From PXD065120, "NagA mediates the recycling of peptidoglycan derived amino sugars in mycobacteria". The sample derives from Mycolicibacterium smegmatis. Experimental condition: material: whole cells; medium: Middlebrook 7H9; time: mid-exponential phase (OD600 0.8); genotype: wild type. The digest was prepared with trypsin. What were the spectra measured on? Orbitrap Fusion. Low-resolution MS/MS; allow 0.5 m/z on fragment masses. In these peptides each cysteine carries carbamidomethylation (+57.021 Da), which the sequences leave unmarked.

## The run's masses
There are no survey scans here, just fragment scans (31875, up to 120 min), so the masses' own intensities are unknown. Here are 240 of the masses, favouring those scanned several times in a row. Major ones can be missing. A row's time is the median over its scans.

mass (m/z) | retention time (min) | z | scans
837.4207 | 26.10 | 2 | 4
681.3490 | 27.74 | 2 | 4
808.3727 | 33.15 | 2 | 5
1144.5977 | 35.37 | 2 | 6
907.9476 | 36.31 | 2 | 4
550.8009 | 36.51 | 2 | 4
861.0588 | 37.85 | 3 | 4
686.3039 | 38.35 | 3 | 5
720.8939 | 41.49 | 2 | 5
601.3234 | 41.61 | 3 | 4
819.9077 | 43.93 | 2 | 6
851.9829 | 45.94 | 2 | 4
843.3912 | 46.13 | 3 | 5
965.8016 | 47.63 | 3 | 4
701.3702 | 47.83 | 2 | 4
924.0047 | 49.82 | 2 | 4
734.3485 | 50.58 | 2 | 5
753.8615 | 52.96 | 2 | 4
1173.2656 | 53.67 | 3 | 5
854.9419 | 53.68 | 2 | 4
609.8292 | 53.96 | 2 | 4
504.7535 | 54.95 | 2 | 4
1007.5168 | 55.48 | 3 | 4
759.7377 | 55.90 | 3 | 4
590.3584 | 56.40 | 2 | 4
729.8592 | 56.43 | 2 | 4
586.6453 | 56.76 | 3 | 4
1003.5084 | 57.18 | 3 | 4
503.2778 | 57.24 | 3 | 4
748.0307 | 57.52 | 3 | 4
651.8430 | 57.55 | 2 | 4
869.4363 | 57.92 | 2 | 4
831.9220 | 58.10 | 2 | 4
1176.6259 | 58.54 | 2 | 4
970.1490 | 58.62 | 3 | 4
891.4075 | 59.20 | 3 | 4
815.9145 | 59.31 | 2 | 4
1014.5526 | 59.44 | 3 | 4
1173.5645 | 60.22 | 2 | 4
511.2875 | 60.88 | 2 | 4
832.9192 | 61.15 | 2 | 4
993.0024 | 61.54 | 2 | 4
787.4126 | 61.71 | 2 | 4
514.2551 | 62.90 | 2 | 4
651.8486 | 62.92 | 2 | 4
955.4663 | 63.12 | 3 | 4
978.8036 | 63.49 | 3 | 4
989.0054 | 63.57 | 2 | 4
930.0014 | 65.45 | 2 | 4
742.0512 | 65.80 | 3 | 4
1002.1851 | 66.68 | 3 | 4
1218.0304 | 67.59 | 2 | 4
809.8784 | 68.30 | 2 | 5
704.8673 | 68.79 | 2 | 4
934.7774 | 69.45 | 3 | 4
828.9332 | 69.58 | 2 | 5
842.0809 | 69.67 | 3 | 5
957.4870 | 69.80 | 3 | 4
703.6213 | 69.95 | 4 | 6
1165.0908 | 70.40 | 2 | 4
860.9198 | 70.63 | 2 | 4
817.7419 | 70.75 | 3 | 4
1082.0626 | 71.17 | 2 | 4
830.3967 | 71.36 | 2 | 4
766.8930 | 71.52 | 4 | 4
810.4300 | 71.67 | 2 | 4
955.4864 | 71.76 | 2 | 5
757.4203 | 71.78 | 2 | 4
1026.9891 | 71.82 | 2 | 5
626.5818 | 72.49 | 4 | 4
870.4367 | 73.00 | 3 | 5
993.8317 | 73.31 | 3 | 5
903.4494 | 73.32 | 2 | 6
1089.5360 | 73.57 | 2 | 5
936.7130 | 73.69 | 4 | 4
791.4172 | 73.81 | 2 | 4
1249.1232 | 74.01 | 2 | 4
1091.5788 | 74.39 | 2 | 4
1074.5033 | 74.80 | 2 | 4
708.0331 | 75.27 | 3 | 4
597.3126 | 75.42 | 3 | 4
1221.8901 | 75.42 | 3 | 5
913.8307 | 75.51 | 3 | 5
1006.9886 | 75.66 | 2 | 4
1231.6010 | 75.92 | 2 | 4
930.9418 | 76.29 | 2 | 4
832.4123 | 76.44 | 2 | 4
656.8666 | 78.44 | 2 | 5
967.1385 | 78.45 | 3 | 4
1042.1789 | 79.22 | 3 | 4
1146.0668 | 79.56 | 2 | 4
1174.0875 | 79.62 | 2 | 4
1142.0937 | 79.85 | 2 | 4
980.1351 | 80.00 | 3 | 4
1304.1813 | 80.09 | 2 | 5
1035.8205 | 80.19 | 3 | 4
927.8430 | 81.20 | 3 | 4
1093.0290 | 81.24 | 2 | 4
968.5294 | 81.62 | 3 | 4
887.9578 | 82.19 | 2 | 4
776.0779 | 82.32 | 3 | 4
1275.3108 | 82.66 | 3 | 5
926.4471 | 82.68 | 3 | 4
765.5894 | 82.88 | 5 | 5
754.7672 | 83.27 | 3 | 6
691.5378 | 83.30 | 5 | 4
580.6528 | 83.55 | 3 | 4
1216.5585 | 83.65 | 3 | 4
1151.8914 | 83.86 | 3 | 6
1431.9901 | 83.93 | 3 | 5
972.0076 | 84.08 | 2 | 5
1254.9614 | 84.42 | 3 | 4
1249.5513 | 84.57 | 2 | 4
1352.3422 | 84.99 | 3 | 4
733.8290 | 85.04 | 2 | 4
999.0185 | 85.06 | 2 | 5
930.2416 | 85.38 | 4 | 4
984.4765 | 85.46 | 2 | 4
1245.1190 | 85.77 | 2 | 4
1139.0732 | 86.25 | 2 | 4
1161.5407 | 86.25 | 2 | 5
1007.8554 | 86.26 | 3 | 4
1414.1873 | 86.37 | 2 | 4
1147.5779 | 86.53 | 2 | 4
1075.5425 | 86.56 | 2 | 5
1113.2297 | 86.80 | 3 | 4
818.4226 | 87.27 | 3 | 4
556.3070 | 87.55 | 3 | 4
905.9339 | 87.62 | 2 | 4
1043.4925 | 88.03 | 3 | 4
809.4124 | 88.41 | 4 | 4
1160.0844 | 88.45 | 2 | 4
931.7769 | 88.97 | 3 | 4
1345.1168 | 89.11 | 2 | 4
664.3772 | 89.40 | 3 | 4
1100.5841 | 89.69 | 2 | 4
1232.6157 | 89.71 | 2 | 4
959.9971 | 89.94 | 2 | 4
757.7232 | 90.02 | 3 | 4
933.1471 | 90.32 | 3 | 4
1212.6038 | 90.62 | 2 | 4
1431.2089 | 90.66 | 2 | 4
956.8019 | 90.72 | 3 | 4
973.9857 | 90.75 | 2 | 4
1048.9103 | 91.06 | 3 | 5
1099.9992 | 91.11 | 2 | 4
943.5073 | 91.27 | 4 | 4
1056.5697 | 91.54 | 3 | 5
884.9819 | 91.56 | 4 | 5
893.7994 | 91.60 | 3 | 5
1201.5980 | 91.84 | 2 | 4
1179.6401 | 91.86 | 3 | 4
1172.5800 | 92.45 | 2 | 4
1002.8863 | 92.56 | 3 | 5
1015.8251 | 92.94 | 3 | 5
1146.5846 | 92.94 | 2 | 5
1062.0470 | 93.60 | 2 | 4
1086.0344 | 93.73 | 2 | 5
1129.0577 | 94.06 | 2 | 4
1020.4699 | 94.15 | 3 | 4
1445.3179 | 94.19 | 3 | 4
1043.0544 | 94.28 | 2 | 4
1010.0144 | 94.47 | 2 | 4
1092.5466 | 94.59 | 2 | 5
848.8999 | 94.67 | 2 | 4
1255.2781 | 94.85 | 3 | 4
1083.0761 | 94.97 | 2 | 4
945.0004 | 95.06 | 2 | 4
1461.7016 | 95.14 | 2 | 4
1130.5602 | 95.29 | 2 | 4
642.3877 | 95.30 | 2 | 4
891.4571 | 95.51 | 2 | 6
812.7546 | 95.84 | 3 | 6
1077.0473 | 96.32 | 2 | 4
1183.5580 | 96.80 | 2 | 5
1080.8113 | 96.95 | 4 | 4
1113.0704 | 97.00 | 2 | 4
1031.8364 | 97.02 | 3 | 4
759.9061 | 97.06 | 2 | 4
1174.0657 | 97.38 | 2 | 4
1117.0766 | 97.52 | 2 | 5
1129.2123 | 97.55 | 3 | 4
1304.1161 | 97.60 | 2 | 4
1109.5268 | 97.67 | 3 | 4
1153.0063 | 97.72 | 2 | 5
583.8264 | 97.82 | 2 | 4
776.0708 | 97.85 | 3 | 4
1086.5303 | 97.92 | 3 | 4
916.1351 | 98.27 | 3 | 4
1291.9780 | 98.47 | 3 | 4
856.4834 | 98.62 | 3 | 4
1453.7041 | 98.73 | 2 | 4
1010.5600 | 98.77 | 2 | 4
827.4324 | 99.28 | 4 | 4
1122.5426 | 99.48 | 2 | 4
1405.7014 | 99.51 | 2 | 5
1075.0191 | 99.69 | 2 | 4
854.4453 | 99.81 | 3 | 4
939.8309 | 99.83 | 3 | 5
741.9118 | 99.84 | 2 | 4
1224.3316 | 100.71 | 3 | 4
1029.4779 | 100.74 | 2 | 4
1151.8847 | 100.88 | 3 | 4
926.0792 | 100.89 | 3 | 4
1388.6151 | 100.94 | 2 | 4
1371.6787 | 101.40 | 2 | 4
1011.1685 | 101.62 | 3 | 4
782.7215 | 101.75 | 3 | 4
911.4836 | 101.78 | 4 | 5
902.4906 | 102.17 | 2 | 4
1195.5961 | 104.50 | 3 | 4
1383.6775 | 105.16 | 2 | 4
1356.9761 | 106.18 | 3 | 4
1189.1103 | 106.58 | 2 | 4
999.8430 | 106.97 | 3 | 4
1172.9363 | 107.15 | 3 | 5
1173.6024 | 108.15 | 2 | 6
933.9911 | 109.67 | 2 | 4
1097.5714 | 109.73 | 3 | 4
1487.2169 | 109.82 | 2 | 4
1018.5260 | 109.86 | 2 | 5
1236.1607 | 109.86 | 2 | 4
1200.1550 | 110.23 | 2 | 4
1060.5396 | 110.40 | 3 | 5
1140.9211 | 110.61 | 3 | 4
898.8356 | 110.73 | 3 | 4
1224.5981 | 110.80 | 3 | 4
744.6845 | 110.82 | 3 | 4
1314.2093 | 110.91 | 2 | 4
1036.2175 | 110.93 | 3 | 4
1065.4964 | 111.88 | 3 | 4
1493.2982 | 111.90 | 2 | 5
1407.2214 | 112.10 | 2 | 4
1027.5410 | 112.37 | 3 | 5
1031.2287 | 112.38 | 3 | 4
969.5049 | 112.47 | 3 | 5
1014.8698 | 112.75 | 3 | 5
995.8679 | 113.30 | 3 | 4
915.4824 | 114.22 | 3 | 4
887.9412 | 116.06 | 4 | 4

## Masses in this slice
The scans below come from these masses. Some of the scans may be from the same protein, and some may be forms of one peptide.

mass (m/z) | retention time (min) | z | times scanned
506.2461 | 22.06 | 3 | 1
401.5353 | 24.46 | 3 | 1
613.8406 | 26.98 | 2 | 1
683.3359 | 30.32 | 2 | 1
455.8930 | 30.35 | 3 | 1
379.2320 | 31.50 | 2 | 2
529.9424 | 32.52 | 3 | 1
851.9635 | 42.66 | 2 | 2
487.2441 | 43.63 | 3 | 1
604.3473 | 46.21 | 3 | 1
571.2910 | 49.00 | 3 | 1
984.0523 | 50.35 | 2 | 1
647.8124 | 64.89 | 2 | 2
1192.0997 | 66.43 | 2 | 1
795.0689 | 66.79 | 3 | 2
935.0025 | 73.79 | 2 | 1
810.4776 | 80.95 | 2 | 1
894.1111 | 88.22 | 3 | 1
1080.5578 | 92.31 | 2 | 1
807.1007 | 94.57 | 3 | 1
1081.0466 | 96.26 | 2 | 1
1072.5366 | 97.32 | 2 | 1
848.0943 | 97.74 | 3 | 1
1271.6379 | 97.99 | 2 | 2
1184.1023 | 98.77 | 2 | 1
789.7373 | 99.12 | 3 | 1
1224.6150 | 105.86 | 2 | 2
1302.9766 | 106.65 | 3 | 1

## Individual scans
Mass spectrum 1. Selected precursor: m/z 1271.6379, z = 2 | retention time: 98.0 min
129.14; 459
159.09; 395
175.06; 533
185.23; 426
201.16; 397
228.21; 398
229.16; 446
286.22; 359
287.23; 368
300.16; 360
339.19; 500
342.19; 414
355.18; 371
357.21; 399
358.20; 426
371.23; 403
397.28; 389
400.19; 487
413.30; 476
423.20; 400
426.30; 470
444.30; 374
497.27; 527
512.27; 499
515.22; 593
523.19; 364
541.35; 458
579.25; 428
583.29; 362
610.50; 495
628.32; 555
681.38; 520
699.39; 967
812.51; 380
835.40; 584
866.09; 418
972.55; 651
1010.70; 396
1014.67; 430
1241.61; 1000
Peak assignments: 159.09 [b2] | 175.06 [y1] | 287.23 [b4] | 400.19 [b5] | 423.20 [y3] | 497.27 [b6-H2O] | 515.22 [b6] | 579.25 [y5] | 628.32 [b7] | 681.38 [b8-H2O] | 699.39 [b8] | 812.51 [b9] | 835.40 [y8] | 866.09 [y16^2] | 972.55 [y9] | 1014.67 [y19^2] | 1241.61 [y12]
Likeliest peptide: ASGALDLALVFNEGPDHNAAGVFTR - confident, 99%
Protein: Arginine biosynthesis bifunctional protein ArgJ (argJ, A0QYT1)

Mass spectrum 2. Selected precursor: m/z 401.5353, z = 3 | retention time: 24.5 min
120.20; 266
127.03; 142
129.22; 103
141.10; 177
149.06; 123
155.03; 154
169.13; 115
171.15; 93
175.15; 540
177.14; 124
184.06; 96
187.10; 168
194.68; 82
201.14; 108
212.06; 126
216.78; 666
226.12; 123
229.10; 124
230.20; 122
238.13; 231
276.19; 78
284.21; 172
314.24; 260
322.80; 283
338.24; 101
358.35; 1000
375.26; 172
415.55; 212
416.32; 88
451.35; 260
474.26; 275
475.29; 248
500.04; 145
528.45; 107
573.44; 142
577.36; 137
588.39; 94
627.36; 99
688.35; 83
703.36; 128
Peak assignments: 175.15 [y1] | 177.14 [a2] | 187.10 [b2-H2O or b4^2] | 216.78 [y3^2] | 284.21 [b3-H2O] | 322.80 [y5^2] | 358.35 [y6^2] | 451.35 [y8^2] | 500.04 [y9^2] | 528.45 [y10^2]
Likeliest peptide: FGPADAPDTRR - confident, 99%
Protein: Phosphoribosylformylglycinamidine synthase subunit PurL (purL, I7GEW9)

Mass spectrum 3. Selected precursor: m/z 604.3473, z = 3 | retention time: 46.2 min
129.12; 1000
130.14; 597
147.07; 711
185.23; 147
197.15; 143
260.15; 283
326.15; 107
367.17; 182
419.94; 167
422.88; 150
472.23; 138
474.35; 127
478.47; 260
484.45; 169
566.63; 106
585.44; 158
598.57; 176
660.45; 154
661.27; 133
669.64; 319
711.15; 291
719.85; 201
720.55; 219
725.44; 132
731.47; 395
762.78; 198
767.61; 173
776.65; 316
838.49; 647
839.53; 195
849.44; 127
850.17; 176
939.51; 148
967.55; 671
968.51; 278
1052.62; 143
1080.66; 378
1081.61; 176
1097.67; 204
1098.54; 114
Peak assignments: 129.12 [y1-H2O] | 147.07 [y1] | 260.15 [y2] | 367.17 [b3] | 419.94 [b8^2] | 422.88 [y7^2] | 474.35 [y4] | 478.47 [y8-H2O^2] | 484.45 [b9^2] | 585.44 [y5-H2O] | 598.57 [precursor-H2O^3] | 660.45 [b12-H2O^2] | 669.64 [b12^2] | 711.15 [b13-H2O^2] | 719.85 [b13^2] | 731.47 [y6] | 767.61 [b14-H2O^2] | 776.65 [b14^2] | 838.49 [b8] | 839.53 [b8 isotope] | 849.44 [y15^2] | 967.55 [b9] | 968.51 [b9 isotope] | 1080.66 [b10] | 1081.61 [b10 isotope]
Likeliest peptide: LPRPTTGDELKETLLK - confident, 99%
Protein: Phosphoribosylformylglycinamidine synthase subunit PurL (purL, I7GEW9)

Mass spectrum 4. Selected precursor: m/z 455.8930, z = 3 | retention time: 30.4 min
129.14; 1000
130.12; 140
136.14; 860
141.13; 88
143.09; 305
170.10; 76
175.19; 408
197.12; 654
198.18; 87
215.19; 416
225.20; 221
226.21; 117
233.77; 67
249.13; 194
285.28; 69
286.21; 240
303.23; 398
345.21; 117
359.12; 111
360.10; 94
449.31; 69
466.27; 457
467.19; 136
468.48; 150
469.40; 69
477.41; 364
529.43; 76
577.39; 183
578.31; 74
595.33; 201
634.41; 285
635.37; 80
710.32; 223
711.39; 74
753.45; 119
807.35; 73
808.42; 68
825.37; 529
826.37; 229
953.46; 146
Peak assignments: 136.14 [Y immonium] | 175.19 [y1] | 215.19 [a2] | 225.20 [b2-H2O] | 233.77 [y3^2] | 285.28 [y2-H2O] | 286.21 [y2-NH3] | 303.23 [y2] | 449.31 [y3-NH3] | 466.27 [y3] | 467.19 [y3 isotope] | 468.48 [y7-H2O^2] | 477.41 [y7^2] | 577.39 [y4-H2O] | 595.33 [y4] | 710.32 [y5] | 711.39 [y5 isotope] | 753.45 [b7-H2O] | 807.35 [y6-H2O] | 825.37 [y6] | 826.37 [y6 isotope] | 953.46 [y7]
Likeliest peptide: ELGLKDDEYQR - confident, 99%
Protein: Phosphoribosylformylglycinamidine synthase subunit PurL (purL, I7GEW9)

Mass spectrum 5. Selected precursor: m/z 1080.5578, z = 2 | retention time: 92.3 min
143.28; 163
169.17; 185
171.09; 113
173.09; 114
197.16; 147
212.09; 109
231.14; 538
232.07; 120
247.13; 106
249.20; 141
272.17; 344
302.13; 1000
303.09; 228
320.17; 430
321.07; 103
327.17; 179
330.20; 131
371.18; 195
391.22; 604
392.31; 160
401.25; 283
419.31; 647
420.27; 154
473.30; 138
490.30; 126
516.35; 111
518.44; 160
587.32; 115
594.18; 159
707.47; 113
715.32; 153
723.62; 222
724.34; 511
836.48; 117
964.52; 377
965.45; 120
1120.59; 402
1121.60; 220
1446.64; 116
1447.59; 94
Peak assignments: 231.14 [b2-H2O] | 249.20 [b2] | 302.13 [b3-H2O] | 320.17 [b3] | 391.22 [a4] | 401.25 [b4-H2O] | 419.31 [b4] | 420.27 [b4 isotope] | 490.30 [a5] | 518.44 [b5] | 587.32 [a6] | 594.18 [y5] | 707.47 [y6] | 724.34 [y14^2] | 836.48 [y7] | 964.52 [y9] | 965.45 [y9 isotope] | 1120.59 [y11] | 1121.60 [y11 isotope] | 1446.64 [y14] | 1447.59 [y14 isotope]
Likeliest peptide: FTAVVPVPNDGVGAEITFNGR - confident, 99%
Protein: MaoC family protein (MSMEG_1341, A0QS41)

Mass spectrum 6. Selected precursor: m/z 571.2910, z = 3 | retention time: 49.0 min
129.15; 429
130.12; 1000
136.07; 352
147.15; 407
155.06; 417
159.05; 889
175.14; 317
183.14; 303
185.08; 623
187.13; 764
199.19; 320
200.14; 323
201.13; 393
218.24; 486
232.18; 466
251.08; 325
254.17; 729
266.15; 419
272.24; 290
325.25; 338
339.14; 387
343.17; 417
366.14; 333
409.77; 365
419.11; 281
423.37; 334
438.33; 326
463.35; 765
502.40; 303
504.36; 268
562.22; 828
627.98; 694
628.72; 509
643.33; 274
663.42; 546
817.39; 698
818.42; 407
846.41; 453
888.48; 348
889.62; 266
Peak assignments: 129.15 [y1-H2O] | 147.15 [y1] | 159.05 [W immonium] | 200.14 [a2 or y2-H2O] | 218.24 [y2] | 463.35 [y5] | 562.22 [y6] | 663.42 [y7]
Likeliest peptide: QVALHAENWTVGGMAK - probable, 90%
Protein: Arginine biosynthesis bifunctional protein ArgJ (argJ, A0QYT1)

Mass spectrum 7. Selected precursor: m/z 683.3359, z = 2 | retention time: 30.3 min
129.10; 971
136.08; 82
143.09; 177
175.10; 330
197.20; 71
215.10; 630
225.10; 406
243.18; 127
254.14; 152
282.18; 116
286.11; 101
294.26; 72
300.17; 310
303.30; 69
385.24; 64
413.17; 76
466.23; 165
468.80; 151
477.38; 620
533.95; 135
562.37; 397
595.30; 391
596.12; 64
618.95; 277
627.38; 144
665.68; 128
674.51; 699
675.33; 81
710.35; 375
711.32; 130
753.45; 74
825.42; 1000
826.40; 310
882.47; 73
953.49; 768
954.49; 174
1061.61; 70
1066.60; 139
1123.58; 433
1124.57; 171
Same neutral mass as scan 4, in a different charge state and at about the same time. Shared peaks include that scan's y1, y2, y3, y4, y5, y6, y7 and y7^2.
Peak assignments: 136.08 [Y immonium] | 175.10 [y1] | 215.10 [a2] | 225.10 [b2-H2O] | 243.18 [b2] | 282.18 [b3-H2O] | 286.11 [y2-NH3] | 300.17 [b3] | 303.30 [y2] | 385.24 [a4] | 466.23 [y3] | 477.38 [y7^2] | 533.95 [y8^2] | 562.37 [y9^2] | 595.30 [y4] | 596.12 [y4 isotope] | 618.95 [y10^2] | 674.51 [precursor-H2O^2] | 710.35 [y5] | 711.32 [y5 isotope] | 753.45 [b7-H2O] | 825.42 [y6] | 826.40 [y6 isotope] | 882.47 [b8-H2O] | 953.49 [y7] | 954.49 [y7 isotope] | 1066.60 [y8] | 1123.58 [y9] | 1124.57 [y9 isotope]
Likeliest peptide: ELGLKDDEYQR - confident, 99%
Protein: Phosphoribosylformylglycinamidine synthase subunit PurL (purL, I7GEW9)

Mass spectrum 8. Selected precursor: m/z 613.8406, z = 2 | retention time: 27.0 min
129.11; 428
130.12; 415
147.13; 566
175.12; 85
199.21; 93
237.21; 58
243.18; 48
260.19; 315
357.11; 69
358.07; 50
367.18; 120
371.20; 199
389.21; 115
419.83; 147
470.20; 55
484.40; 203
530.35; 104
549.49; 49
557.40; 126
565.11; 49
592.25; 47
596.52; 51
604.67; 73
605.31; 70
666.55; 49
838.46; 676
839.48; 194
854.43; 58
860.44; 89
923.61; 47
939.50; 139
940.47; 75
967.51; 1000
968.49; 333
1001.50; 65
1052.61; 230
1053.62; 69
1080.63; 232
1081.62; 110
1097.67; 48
Against scan 3, the neutral mass is about 584.35 Da lighter. The peaks in common include that scan's b3, b8, b8^2, b9, b9^2, b10, y1 and y2. Shifted by that mass, divided by the ion's charge: that scan's y15^2 to 557.40 (y10^2 here).
Peak assignments: 129.11 [y1-H2O] | 147.13 [y1] | 243.18 [y2-NH3] | 260.19 [y2] | 367.18 [b3] | 371.20 [y3-H2O] | 389.21 [y3] | 419.83 [b8^2] | 484.40 [b9^2] | 557.40 [y10^2] | 666.55 [b6] | 838.46 [b8] | 839.48 [b8 isotope] | 860.44 [y8] | 939.50 [a9] | 967.51 [b9] | 968.49 [b9 isotope] | 1052.61 [a10] | 1080.63 [b10] | 1081.62 [b10 isotope]
Likeliest peptide: LPRPTTGDELK - confident, 99%
Protein: Phosphoribosylformylglycinamidine synthase subunit PurL (purL, I7GEW9)

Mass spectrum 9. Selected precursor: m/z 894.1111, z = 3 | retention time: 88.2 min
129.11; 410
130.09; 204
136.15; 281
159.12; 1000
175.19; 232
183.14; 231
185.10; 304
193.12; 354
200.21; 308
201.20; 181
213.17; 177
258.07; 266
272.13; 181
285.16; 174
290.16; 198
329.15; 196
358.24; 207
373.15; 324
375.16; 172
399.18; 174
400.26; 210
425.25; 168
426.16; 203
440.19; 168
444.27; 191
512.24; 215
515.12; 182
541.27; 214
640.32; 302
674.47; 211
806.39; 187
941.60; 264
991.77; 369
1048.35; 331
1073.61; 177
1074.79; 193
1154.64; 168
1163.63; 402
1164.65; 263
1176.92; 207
Peak assignments: 129.11 [y1-H2O] | 159.12 [W immonium] | 213.17 [y3^2] | 329.15 [b3] | 425.25 [y3] | 426.16 [b4-H2O] | 444.27 [b4] | 515.12 [b5] | 640.32 [y6] | 991.77 [y19^2] | 1048.35 [y20^2] | 1074.79 [y21-H2O^2] | 1163.63 [y11] | 1164.65 [y11 isotope] | 1176.92 [y23^2]
Likeliest peptide: AAWDAALTAATAEHHPDLVVSAGFMK - probable, 90%
Protein: Phosphoribosylglycinamide formyltransferase (purN, I7FKH1)

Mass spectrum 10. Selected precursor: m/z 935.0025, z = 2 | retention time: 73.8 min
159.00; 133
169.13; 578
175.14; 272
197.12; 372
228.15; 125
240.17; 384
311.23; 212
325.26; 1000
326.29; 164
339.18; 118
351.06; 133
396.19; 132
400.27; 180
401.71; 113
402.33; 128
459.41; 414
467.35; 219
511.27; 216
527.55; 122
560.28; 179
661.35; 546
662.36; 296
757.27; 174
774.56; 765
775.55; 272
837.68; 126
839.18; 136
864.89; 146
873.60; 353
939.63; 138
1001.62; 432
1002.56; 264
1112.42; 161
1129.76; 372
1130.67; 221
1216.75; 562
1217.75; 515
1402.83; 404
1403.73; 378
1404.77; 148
Peak assignments: 175.14 [y1] | 240.17 [b3] | 311.23 [a4] | 339.18 [b4] | 402.33 [y3] | 459.41 [y4] | 467.35 [b5] | 560.28 [y5] | 661.35 [y6] | 662.36 [y6 isotope] | 774.56 [y7] | 775.55 [y7 isotope] | 873.60 [y8] | 1001.62 [y9] | 1002.56 [y9 isotope] | 1129.76 [y10] | 1130.67 [y10 isotope] | 1216.75 [y11] | 1217.75 [y11 isotope] | 1402.83 [y12] | 1403.73 [y12 isotope]
Likeliest peptide: AAPVQWSQQVLTTGNLR - confident, 99%
Protein: Arginine biosynthesis bifunctional protein ArgJ (argJ, A0QYT1)

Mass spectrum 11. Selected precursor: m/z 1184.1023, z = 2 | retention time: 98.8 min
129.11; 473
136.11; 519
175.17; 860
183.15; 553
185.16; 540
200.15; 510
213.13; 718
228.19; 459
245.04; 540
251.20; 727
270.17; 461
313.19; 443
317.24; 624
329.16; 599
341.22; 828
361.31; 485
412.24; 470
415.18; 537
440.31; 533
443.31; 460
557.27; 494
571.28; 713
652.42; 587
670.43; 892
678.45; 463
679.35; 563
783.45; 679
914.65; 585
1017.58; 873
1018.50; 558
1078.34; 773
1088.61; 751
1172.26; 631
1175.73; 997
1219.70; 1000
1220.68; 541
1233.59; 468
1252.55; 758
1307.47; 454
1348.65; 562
Peak assignments: 175.17 [y1] | 185.16 [a2] | 213.13 [b2] | 228.19 [y2-H2O] | 317.24 [y3] | 341.22 [b4] | 440.31 [b5] | 652.42 [b7-H2O] | 670.43 [b7] | 783.45 [b8] | 1017.58 [y11] | 1018.50 [y11 isotope] | 1078.34 [y22^2] | 1088.61 [y12] | 1219.70 [y13] | 1220.68 [y13 isotope] | 1348.65 [y14]
Likeliest peptide: VLAGVTEIVHEMAGGLTGGEEAAR - probable, 90%
Protein: Arginine biosynthesis bifunctional protein ArgJ (argJ, A0QYT1)

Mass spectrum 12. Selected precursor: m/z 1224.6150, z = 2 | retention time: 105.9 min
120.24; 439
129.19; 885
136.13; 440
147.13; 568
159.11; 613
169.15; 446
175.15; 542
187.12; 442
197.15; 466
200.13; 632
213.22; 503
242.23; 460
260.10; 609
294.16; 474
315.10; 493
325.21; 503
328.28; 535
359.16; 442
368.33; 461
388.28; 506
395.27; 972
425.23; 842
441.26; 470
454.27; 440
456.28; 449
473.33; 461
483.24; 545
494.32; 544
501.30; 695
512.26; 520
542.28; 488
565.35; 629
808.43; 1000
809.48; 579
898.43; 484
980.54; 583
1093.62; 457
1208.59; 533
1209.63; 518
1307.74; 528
Peak assignments: 120.24 [F immonium] | 129.19 [b2] | 147.13 [y1] | 159.11 [W immonium] | 260.10 [b3] | 294.16 [y2] | 395.27 [y3] | 483.24 [b6-H2O] | 494.32 [y4] | 501.30 [b6] | 565.35 [y5] | 808.43 [y7] | 809.48 [y7 isotope] | 980.54 [y9] | 1093.62 [y10] | 1208.59 [y11] | 1307.74 [y12]
Likeliest peptide: AGMLAGIGENAGVVDIGDGWAVTFK - confident, 99%
Protein: Phosphoribosylformylglycinamidine synthase subunit PurL (purL, I7GEW9)

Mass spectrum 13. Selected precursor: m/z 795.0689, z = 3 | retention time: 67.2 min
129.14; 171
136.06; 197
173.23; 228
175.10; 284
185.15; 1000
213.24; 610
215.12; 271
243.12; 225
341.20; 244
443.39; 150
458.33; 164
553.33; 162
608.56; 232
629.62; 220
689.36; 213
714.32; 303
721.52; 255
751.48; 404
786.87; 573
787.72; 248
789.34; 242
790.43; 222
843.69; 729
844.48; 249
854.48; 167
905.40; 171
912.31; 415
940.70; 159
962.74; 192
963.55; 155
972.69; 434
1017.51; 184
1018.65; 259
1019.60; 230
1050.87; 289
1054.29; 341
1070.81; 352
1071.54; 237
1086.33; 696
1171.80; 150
Compared with scan 11, the neutral mass is about 15.99 Da heavier. Shared peaks include scan 11's b2, b4, y1 and y11. Shifted by that mass, divided by the ion's charge: that scan's y22^2 to 1086.33.
Peak assignments: 175.10 [y1] | 185.15 [a2] | 213.24 [b2] | 341.20 [b4] | 689.36 [y7] | 751.48 [y15^2] | 789.34 [precursor-H2O^3] | 854.48 [a9] | 905.40 [b19^2] | 972.69 [y19^2] | 1017.51 [y11] | 1050.87 [y21^2] | 1071.54 [y12-NH3] | 1086.33 [y22^2]
Likeliest peptide: VLAGVTEIVHEM(ox)AGGLTGGEEAAR - probable, 90%
Protein: Arginine biosynthesis bifunctional protein ArgJ (argJ, A0QYT1)

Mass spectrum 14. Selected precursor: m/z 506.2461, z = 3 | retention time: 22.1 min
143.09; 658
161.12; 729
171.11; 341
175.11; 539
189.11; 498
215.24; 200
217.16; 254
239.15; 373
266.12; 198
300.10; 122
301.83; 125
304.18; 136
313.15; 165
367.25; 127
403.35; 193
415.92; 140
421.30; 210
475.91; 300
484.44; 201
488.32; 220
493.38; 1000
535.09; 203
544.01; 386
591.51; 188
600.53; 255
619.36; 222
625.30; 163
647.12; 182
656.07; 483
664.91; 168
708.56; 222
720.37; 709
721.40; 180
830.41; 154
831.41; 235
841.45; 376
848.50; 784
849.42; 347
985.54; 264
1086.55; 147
Peak assignments: 161.12 [a2] | 171.11 [b2-H2O] | 175.11 [y1] | 189.11 [b2] | 300.10 [b3-H2O] | 304.18 [y2] | 403.35 [y3] | 415.92 [y7-H2O^2] | 484.44 [y8-H2O^2] | 493.38 [y8^2] | 544.01 [y9^2] | 591.51 [y10-H2O^2] | 600.53 [y10^2] | 619.36 [y5] | 664.91 [y11^2] | 708.56 [y12^2] | 720.37 [y6] | 721.40 [y6 isotope] | 830.41 [y7-H2O] | 831.41 [y7-NH3] | 848.50 [y7] | 849.42 [y7 isotope] | 985.54 [y8] | 1086.55 [y9]
Likeliest peptide: TSELTHQTDTVER - confident, 99%
Protein: Phosphoribosylformylglycinamidine synthase subunit PurL (purL, I7GEW9)

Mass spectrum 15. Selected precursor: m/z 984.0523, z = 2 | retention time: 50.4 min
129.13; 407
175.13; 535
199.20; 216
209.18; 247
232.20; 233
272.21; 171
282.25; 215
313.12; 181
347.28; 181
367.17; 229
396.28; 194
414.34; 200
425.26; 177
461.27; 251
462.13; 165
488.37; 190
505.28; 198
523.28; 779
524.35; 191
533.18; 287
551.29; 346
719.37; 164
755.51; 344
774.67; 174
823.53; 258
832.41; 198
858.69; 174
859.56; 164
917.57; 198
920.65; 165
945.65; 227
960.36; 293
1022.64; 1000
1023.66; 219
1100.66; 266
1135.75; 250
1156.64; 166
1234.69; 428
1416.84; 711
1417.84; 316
Peak assignments: 175.13 [y1] | 199.20 [b2] | 313.12 [b3] | 396.28 [b4-H2O] | 414.34 [b4] | 523.28 [a5] | 551.29 [b5] | 719.37 [b7] | 832.41 [b8] | 917.57 [a9] | 945.65 [b9] | 1022.64 [y10] | 1023.66 [y10 isotope] | 1135.75 [y11] | 1416.84 [y14] | 1417.84 [y14 isotope]
Likeliest peptide: VVNTHPALLPAFPGAHAVR - probable, 90%
Protein: Phosphoribosylglycinamide formyltransferase (purN, I7FKH1)

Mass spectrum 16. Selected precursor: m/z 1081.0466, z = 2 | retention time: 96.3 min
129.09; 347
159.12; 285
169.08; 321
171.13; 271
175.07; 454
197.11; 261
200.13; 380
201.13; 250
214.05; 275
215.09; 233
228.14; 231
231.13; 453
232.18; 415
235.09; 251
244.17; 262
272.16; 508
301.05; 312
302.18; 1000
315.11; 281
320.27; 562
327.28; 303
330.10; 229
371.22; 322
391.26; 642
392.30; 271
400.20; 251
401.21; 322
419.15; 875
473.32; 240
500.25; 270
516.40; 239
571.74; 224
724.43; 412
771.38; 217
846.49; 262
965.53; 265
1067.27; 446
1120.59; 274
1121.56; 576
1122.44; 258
Compared with scan 5, this peptide measures about 0.98 Da heavier. Recurring here: that scan's b3, b4 and y14^2.
Peak assignments: 175.07 [y1] | 214.05 [y2-H2O] | 231.13 [b2-H2O] | 302.18 [b3-H2O] | 320.27 [b3] | 330.10 [y3-NH3] | 391.26 [a4] | 401.21 [b4-H2O] | 419.15 [b4] | 500.25 [b5-H2O] | 724.43 [y14^2] | 965.53 [y9] | 1121.56 [y11] | 1122.44 [y11 isotope]
Likeliest peptide: FTAVVPVPNDGVGAEITFN(deam)GR - probable, 90%
Protein: MaoC family protein (MSMEG_1341, A0QS41)

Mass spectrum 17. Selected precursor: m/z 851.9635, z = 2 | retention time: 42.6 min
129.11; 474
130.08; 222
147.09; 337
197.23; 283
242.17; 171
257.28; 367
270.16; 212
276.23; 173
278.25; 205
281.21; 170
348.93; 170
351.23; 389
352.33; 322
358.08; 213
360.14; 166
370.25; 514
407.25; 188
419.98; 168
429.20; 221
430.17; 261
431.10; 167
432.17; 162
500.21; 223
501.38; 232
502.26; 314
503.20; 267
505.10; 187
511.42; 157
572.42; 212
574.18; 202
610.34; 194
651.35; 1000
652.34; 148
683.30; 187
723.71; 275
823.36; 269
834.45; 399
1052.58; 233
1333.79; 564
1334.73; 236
Peak assignments: 129.11 [y1-H2O] | 147.09 [y1] | 257.28 [b2] | 276.23 [y2] | 370.25 [b3] | 407.25 [y3] | 651.35 [y5] | 652.34 [y5 isotope] | 823.36 [y7] | 1052.58 [b10] | 1333.79 [y12] | 1334.73 [y12 isotope]
Likeliest peptide: KKLPSVQVGDPFMEK - confident, 99%
Protein: Phosphoribosylformylglycinamidine synthase subunit PurL (purL, I7GEW9)

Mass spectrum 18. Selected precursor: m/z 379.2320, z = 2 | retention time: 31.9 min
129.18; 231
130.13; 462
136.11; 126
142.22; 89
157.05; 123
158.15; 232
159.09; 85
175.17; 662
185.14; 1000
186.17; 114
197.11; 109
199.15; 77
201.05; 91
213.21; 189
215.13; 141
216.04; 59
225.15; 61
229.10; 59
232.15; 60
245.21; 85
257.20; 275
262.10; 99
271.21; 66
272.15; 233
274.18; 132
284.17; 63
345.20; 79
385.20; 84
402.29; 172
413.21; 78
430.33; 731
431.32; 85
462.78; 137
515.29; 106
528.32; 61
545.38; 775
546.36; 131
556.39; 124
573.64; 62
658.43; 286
Peak assignments: 158.15 [y1-NH3] | 175.17 [y1] | 185.14 [a2] | 213.21 [b2] | 257.20 [y2-NH3] | 274.18 [y2] | 385.20 [b4] | 413.21 [y4-NH3] | 430.33 [y4] | 431.32 [y4 isotope] | 528.32 [y5-NH3] | 545.38 [y5] | 546.36 [y5 isotope] | 658.43 [y6]
Likeliest peptide: VLDGVVR - confident, 98%
Protein: Phosphoribosylformylglycinamidine synthase subunit PurL (purL, I7GEW9)

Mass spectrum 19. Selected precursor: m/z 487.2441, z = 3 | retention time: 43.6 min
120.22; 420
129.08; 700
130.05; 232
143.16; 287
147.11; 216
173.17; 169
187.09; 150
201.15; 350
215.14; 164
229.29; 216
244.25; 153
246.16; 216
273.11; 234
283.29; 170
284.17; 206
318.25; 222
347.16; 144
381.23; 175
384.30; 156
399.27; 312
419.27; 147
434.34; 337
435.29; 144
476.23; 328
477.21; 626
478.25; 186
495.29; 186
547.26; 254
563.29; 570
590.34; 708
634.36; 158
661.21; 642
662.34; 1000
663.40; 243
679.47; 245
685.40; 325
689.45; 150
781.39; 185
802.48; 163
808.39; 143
Peak assignments: 120.22 [F immonium] | 129.08 [y1-H2O] | 147.11 [y1] | 318.25 [y3] | 419.27 [y4] | 476.23 [y5] | 477.21 [b4-H2O] | 478.25 [b4-H2O isotope] | 495.29 [b4] | 563.29 [y6] | 590.34 [b5-H2O] | 634.36 [y7] | 679.47 [b6] | 781.39 [y8] | 808.39 [b7-H2O]
Likeliest peptide: EDLHLAFASGTGNK - confident, 99%
Protein: Phosphoribosylformylglycinamidine synthase subunit PurL (purL, I7GEW9)

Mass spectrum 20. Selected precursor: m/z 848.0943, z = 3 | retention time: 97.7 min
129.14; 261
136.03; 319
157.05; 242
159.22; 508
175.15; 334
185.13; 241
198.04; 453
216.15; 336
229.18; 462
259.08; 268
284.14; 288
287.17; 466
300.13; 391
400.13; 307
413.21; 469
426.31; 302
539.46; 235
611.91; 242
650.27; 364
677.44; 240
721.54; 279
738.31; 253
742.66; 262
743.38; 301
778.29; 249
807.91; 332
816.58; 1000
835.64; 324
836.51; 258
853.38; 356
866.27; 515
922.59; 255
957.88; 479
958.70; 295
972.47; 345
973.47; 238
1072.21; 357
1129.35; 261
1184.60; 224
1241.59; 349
The same neutral mass as scan 1, at another charge and at about the same time. Shared peaks include that scan's b2, b4, b5, y1, y8, y9, y12 and y16^2.
Peak assignments: 157.05 [y1-H2O] | 159.22 [b2] | 175.15 [y1] | 198.04 [b3-H2O] | 216.15 [b3] | 259.08 [y2-NH3 or a4] | 287.17 [b4] | 400.13 [b5] | 650.27 [y6] | 721.54 [y7] | 742.66 [y14^2] | 816.58 [y15^2] | 835.64 [y8] | 866.27 [y16^2] | 922.59 [y17^2] | 957.88 [y18^2] | 972.47 [y9] | 973.47 [y9 isotope] | 1072.21 [y20^2] | 1184.60 [y11] | 1241.59 [y12]
Likeliest peptide: ASGALDLALVFNEGPDHNAAGVFTR - confident, 99%
Protein: Arginine biosynthesis bifunctional protein ArgJ (argJ, A0QYT1)

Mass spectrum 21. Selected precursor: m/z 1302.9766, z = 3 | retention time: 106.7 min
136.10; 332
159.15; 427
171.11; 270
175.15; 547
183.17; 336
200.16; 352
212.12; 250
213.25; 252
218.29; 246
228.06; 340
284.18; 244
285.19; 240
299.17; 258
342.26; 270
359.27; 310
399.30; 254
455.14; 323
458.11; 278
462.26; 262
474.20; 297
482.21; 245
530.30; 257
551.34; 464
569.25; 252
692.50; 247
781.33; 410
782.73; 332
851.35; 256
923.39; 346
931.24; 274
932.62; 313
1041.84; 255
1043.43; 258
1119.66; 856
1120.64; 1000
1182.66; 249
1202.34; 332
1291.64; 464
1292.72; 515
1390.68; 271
Peak assignments: 136.10 [Y immonium] | 159.15 [W immonium] | 175.15 [y1] | 200.16 [a2] | 228.06 [b2] | 551.34 [y4] | 781.33 [y6] | 932.62 [y17^2 or b20-NH3^2] | 1119.66 [y10] | 1291.64 [y12] | 1390.68 [y13]
Likeliest peptide: QVGLDTAIAHGMLTMGLGGGYVTSWVGDPAAVTEYNVR - possible, 60%
Protein: MaoC family protein (MSMEG_1341, A0QS41), if the peptide is right

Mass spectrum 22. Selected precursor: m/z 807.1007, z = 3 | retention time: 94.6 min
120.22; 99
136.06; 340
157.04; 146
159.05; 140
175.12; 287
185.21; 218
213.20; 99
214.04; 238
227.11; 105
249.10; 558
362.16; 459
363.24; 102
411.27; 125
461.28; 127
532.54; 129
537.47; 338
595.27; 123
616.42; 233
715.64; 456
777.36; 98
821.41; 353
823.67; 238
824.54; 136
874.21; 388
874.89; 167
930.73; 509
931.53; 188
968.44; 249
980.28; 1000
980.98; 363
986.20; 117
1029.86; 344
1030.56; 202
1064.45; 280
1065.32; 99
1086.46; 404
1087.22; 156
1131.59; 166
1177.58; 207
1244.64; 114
Peak assignments: 157.04 [y1-H2O] | 175.12 [y1] | 249.10 [b2] | 362.16 [b3] | 363.24 [b3 isotope] | 461.28 [b4] | 537.47 [y10^2] | 595.27 [y11^2] | 616.42 [y5] | 715.64 [y14^2] | 823.67 [y16^2] | 874.21 [y17^2] | 930.73 [y18^2] | 968.44 [y9-H2O] | 980.28 [y19^2] | 1029.86 [y20^2] | 1086.46 [y21^2]
Likeliest peptide: TM(ox)LVVLTTDAVADSAALDTALRR - confident, 99%
Protein: Arginine biosynthesis bifunctional protein ArgJ (argJ, A0QYT1)

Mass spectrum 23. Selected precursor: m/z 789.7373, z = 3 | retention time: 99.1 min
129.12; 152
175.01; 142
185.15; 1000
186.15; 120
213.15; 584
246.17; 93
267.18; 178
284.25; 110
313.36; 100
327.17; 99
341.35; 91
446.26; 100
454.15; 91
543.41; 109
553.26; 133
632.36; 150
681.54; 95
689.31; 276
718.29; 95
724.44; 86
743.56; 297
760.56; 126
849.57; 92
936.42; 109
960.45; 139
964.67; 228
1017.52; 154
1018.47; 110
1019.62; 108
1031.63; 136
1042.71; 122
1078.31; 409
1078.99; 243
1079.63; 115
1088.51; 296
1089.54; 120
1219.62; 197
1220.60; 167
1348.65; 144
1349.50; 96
Same neutral mass as scan 11, at another charge and at about the same time. Shared peaks include scan 11's b2, b4, y1, y11, y12, y13, y14 and y22^2.
Peak assignments: 175.01 [y1] | 185.15 [a2] | 213.15 [b2] | 246.17 [y2] | 284.25 [b3] | 341.35 [b4] | 446.26 [y4] | 632.36 [y6] | 689.31 [y7] | 743.56 [y15^2] | 849.57 [y17^2] | 960.45 [y10] | 964.67 [y19^2] | 1017.52 [y11] | 1018.47 [y11 isotope] | 1042.71 [y21^2] | 1078.31 [y22^2] | 1088.51 [y12] | 1089.54 [y12 isotope] | 1219.62 [y13] | 1220.60 [y13 isotope] | 1348.65 [y14] | 1349.50 [y14 isotope]
Likeliest peptide: VLAGVTEIVHEMAGGLTGGEEAAR - confident, 99%
Protein: Arginine biosynthesis bifunctional protein ArgJ (argJ, A0QYT1)

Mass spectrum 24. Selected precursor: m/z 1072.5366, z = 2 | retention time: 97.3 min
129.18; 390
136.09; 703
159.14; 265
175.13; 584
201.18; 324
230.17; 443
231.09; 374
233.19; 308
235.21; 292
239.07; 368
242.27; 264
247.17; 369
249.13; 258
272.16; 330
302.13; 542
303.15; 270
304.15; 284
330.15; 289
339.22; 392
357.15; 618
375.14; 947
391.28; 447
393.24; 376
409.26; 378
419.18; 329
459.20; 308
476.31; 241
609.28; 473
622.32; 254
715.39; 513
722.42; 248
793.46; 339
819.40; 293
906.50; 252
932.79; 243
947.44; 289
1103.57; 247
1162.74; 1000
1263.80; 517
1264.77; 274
Peak assignments: 175.13 [y1] | 247.17 [b2-H2O] | 375.14 [b3-H2O] | 391.28 [y3-H2O] | 393.24 [b3] | 409.26 [y3] | 609.28 [y5] | 722.42 [y6] | 793.46 [y7] | 906.50 [y8] | 1162.74 [y11] | 1263.80 [y12] | 1264.77 [y12 isotope]
Likeliest peptide: YTQLDPYTGAQLALAEAYR - confident, 99%
Protein: Phosphoribosylformylglycinamidine synthase subunit PurL (purL, I7GEW9)

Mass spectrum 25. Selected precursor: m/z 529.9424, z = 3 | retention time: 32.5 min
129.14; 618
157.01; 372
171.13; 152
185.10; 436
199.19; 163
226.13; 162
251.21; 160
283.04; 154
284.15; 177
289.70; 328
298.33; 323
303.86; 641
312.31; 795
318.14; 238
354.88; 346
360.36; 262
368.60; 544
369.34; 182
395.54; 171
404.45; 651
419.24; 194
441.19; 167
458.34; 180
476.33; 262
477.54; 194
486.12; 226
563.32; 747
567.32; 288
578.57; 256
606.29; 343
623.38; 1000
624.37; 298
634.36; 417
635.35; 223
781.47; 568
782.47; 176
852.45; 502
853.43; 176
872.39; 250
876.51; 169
Against scan 19, this peptide measures about 128.09 Da heavier. Shared peaks include that scan's y3, y4, y5, y6, y7 and y8. Shifted by that mass: scan 19's b4 to 623.38 (b5 here).
Peak assignments: 129.14 [y1-H2O] | 312.31 [b5^2] | 318.14 [y3] | 368.60 [y11^3 or b6^2] | 404.45 [b7^2] | 419.24 [y4] | 458.34 [a4 or y5-H2O] | 476.33 [y5] | 563.32 [y6] | 606.29 [b5-NH3] | 623.38 [b5] | 624.37 [b5 isotope] | 634.36 [y7] | 635.35 [y7 isotope] | 781.47 [y8] | 782.47 [y8 isotope] | 852.45 [y9] | 853.43 [y9 isotope]
Likeliest peptide: KEDLHLAFASGTGNK - confident, 99%
Protein: Phosphoribosylformylglycinamidine synthase subunit PurL (purL, I7GEW9)

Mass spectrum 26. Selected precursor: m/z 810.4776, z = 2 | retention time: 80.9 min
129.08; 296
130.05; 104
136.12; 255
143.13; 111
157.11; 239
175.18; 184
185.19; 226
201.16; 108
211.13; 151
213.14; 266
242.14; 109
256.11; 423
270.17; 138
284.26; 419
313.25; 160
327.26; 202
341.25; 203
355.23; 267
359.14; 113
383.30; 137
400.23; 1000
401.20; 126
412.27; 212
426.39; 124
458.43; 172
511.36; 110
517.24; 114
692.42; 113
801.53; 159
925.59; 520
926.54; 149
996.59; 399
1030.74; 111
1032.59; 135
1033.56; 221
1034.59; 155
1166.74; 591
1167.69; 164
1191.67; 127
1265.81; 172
Peak assignments: 157.11 [y1-H2O] | 175.18 [y1] | 185.19 [a2] | 213.14 [b2] | 256.11 [a3] | 284.26 [b3] | 327.26 [a4] | 355.23 [b4] | 383.30 [y3-NH3] | 400.23 [y3] | 401.20 [y3 isotope] | 426.39 [a5] | 511.36 [b6] | 801.53 [precursor-H2O^2] | 925.59 [y8] | 926.54 [y8 isotope] | 996.59 [y9] | 1166.74 [y11] | 1167.69 [y11 isotope] | 1265.81 [y12]
Likeliest peptide: VLAAVGIAPVTLDPQR - confident, 99%
Protein: Arginine biosynthesis bifunctional protein ArgJ (argJ, A0QYT1)

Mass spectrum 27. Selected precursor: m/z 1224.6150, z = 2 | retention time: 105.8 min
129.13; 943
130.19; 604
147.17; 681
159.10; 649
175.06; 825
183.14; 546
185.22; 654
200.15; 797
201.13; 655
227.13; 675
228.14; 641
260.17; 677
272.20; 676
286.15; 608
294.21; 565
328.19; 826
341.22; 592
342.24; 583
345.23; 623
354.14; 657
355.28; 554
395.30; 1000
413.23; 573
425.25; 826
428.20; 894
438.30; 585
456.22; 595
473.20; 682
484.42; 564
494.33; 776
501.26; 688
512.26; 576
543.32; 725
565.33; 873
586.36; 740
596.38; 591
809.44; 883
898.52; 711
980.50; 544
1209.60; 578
The same precursor as scan 12 and at about the same time. The peaks in common include that scan's b3, b6, y1, y2, y3, y4, y5 and y9.
Peak assignments: 129.13 [b2] | 147.17 [y1] | 159.10 [W immonium] | 260.17 [b3] | 294.21 [y2] | 345.23 [a4] | 395.30 [y3] | 494.33 [y4] | 501.26 [b6] | 565.33 [y5] | 586.36 [a7] | 596.38 [b7-H2O] | 980.50 [y9]
Likeliest peptide: AGMLAGIGENAGVVDIGDGWAVTFK - probable, 90%
Protein: Phosphoribosylformylglycinamidine synthase subunit PurL (purL, I7GEW9)

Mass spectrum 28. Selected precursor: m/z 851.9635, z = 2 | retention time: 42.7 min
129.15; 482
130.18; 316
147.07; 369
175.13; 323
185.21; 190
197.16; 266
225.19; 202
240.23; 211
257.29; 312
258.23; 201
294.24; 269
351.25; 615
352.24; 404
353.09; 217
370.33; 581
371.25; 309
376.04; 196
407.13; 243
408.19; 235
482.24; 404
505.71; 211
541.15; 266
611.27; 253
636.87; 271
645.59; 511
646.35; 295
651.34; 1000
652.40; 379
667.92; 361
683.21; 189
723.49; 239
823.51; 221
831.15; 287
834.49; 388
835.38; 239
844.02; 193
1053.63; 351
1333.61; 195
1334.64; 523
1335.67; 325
The same precursor as scan 17 and at about the same time. The peaks in common include scan 17's b2, b3, y1, y3, y5, y7 and y12.
Peak assignments: 129.15 [y1-H2O] | 147.07 [y1] | 240.23 [b2-NH3] | 257.29 [b2] | 370.33 [b3] | 407.13 [y3] | 651.34 [y5] | 652.40 [y5 isotope] | 823.51 [y7] | 1333.61 [y12]
Likeliest peptide: KKLPSVQVGDPFMEK - probable, 90%
Protein: Phosphoribosylformylglycinamidine synthase subunit PurL (purL, I7GEW9)

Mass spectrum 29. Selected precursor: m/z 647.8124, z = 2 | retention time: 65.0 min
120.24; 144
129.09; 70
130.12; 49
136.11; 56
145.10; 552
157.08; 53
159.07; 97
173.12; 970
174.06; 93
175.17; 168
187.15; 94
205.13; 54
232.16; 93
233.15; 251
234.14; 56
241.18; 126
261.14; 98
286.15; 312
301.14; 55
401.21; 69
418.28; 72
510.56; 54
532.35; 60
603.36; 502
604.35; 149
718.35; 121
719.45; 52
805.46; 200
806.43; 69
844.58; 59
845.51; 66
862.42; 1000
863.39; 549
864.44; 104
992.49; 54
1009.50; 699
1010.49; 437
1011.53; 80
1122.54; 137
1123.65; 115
Peak assignments: 120.24 [F immonium] | 145.10 [a2] | 157.08 [y1-H2O] | 159.07 [W immonium] | 173.12 [b2] | 175.17 [y1] | 232.16 [y2] | 286.15 [b3] | 401.21 [y3-NH3] | 418.28 [y3] | 532.35 [y4] | 603.36 [y5] | 604.35 [y5 isotope] | 718.35 [y6] | 719.45 [y6 isotope] | 805.46 [y7] | 806.43 [y7 isotope] | 845.51 [y8-NH3] | 862.42 [y8] | 863.39 [y8 isotope] | 992.49 [y9-NH3] | 1009.50 [y9] | 1010.49 [y9 isotope] | 1122.54 [y10] | 1123.65 [y10 isotope]
Likeliest peptide: TALFGSDANWGR - confident, 99%
Protein: Arginine biosynthesis bifunctional protein ArgJ (argJ, A0QYT1)

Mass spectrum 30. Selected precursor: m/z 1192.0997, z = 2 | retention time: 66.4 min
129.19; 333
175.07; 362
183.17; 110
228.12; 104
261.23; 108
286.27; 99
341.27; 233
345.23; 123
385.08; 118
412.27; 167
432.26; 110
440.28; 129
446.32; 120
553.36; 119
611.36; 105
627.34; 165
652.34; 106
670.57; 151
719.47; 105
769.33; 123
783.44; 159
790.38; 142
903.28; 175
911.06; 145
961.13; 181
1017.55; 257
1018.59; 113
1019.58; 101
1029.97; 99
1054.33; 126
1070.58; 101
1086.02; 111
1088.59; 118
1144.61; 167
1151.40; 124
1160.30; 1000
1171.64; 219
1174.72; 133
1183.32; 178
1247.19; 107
The same neutral mass as scan 13, in a different charge state. The peaks in common include that scan's b4, y1, y11 and y22^2.
Peak assignments: 175.07 [y1] | 228.12 [y2-H2O] | 341.27 [b4] | 412.27 [a5] | 440.28 [b5] | 446.32 [y4] | 652.34 [b7-H2O] | 783.44 [b8] | 790.38 [y8] | 1017.55 [y11] | 1018.59 [y11 isotope] | 1019.58 [b10] | 1070.58 [y12-H2O] | 1086.02 [y22^2] | 1088.59 [y12] | 1183.32 [precursor-H2O^2]
Likeliest peptide: VLAGVTEIVHEM(ox)AGGLTGGEEAAR - confident, 99%
Protein: Arginine biosynthesis bifunctional protein ArgJ (argJ, A0QYT1)

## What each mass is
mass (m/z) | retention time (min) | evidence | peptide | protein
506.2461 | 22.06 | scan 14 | TSELTHQTDTVER | purL
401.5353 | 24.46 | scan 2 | FGPADAPDTRR | purL
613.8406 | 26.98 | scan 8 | LPRPTTGDELK | purL
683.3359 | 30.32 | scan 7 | ELGLKDDEYQR | purL
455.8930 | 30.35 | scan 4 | ELGLKDDEYQR | purL
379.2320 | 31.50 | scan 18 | VLDGVVR | purL
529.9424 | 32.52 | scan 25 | KEDLHLAFASGTGNK | purL
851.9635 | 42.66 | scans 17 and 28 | KKLPSVQVGDPFMEK | purL
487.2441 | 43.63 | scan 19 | EDLHLAFASGTGNK | purL
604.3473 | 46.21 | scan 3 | LPRPTTGDELKETLLK | purL
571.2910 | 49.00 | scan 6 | QVALHAENWTVGGMAK | argJ
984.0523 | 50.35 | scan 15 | VVNTHPALLPAFPGAHAVR | purN
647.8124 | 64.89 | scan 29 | TALFGSDANWGR | argJ
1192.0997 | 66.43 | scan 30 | VLAGVTEIVHEM(ox)AGGLTGGEEAAR | argJ
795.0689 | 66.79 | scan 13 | VLAGVTEIVHEM(ox)AGGLTGGEEAAR | argJ
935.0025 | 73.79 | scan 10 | AAPVQWSQQVLTTGNLR | argJ
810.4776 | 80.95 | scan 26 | VLAAVGIAPVTLDPQR | argJ
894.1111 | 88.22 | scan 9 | AAWDAALTAATAEHHPDLVVSAGFMK | purN
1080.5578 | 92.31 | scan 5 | FTAVVPVPNDGVGAEITFNGR | MaoC family protein (A0QS41)
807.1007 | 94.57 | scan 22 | TM(ox)LVVLTTDAVADSAALDTALRR | argJ
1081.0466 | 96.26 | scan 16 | FTAVVPVPNDGVGAEITFN(deam)GR | MaoC family protein (A0QS41)
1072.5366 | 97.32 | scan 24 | YTQLDPYTGAQLALAEAYR | purL
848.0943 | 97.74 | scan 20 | ASGALDLALVFNEGPDHNAAGVFTR | argJ
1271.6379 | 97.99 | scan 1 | ASGALDLALVFNEGPDHNAAGVFTR | argJ
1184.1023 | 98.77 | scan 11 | VLAGVTEIVHEMAGGLTGGEEAAR | argJ
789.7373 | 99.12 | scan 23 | VLAGVTEIVHEMAGGLTGGEEAAR | argJ
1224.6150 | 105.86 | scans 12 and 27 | AGMLAGIGENAGVVDIGDGWAVTFK | purL
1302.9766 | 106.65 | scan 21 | QVGLDTAIAHGMLTMGLGGGYVTSWVGDPAAVTEYNVR (uncertain) | MaoC family protein (A0QS41), if the peptide is right

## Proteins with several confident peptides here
- Scans 1, 6, 10, 11, 13, 20, 22, 23, 26, 29 and 30: 7 peptides of Arginine biosynthesis bifunctional protein ArgJ (argJ, A0QYT1). These scans cover residues 28-52, 57-73, 134-157, 168-183, 194-216 and 308-335 of its 398 residues.
- Scans 2, 3, 4, 7, 8, 12, 14, 17, 18, 19, 24, 25, 27 and 28: 11 peptides of Phosphoribosylformylglycinamidine synthase subunit PurL (purL, I7GEW9). These scans cover residues 2-14, 27-37, 84-108, 151-168, 208-222, 257-271, 420-435 and 491-509 of its 765 residues.
- Scans 9 and 15: 2 peptides of Phosphoribosylglycinamide formyltransferase (purN, I7FKH1). These scans cover residues 75-100 and 114-132 of its 209 residues.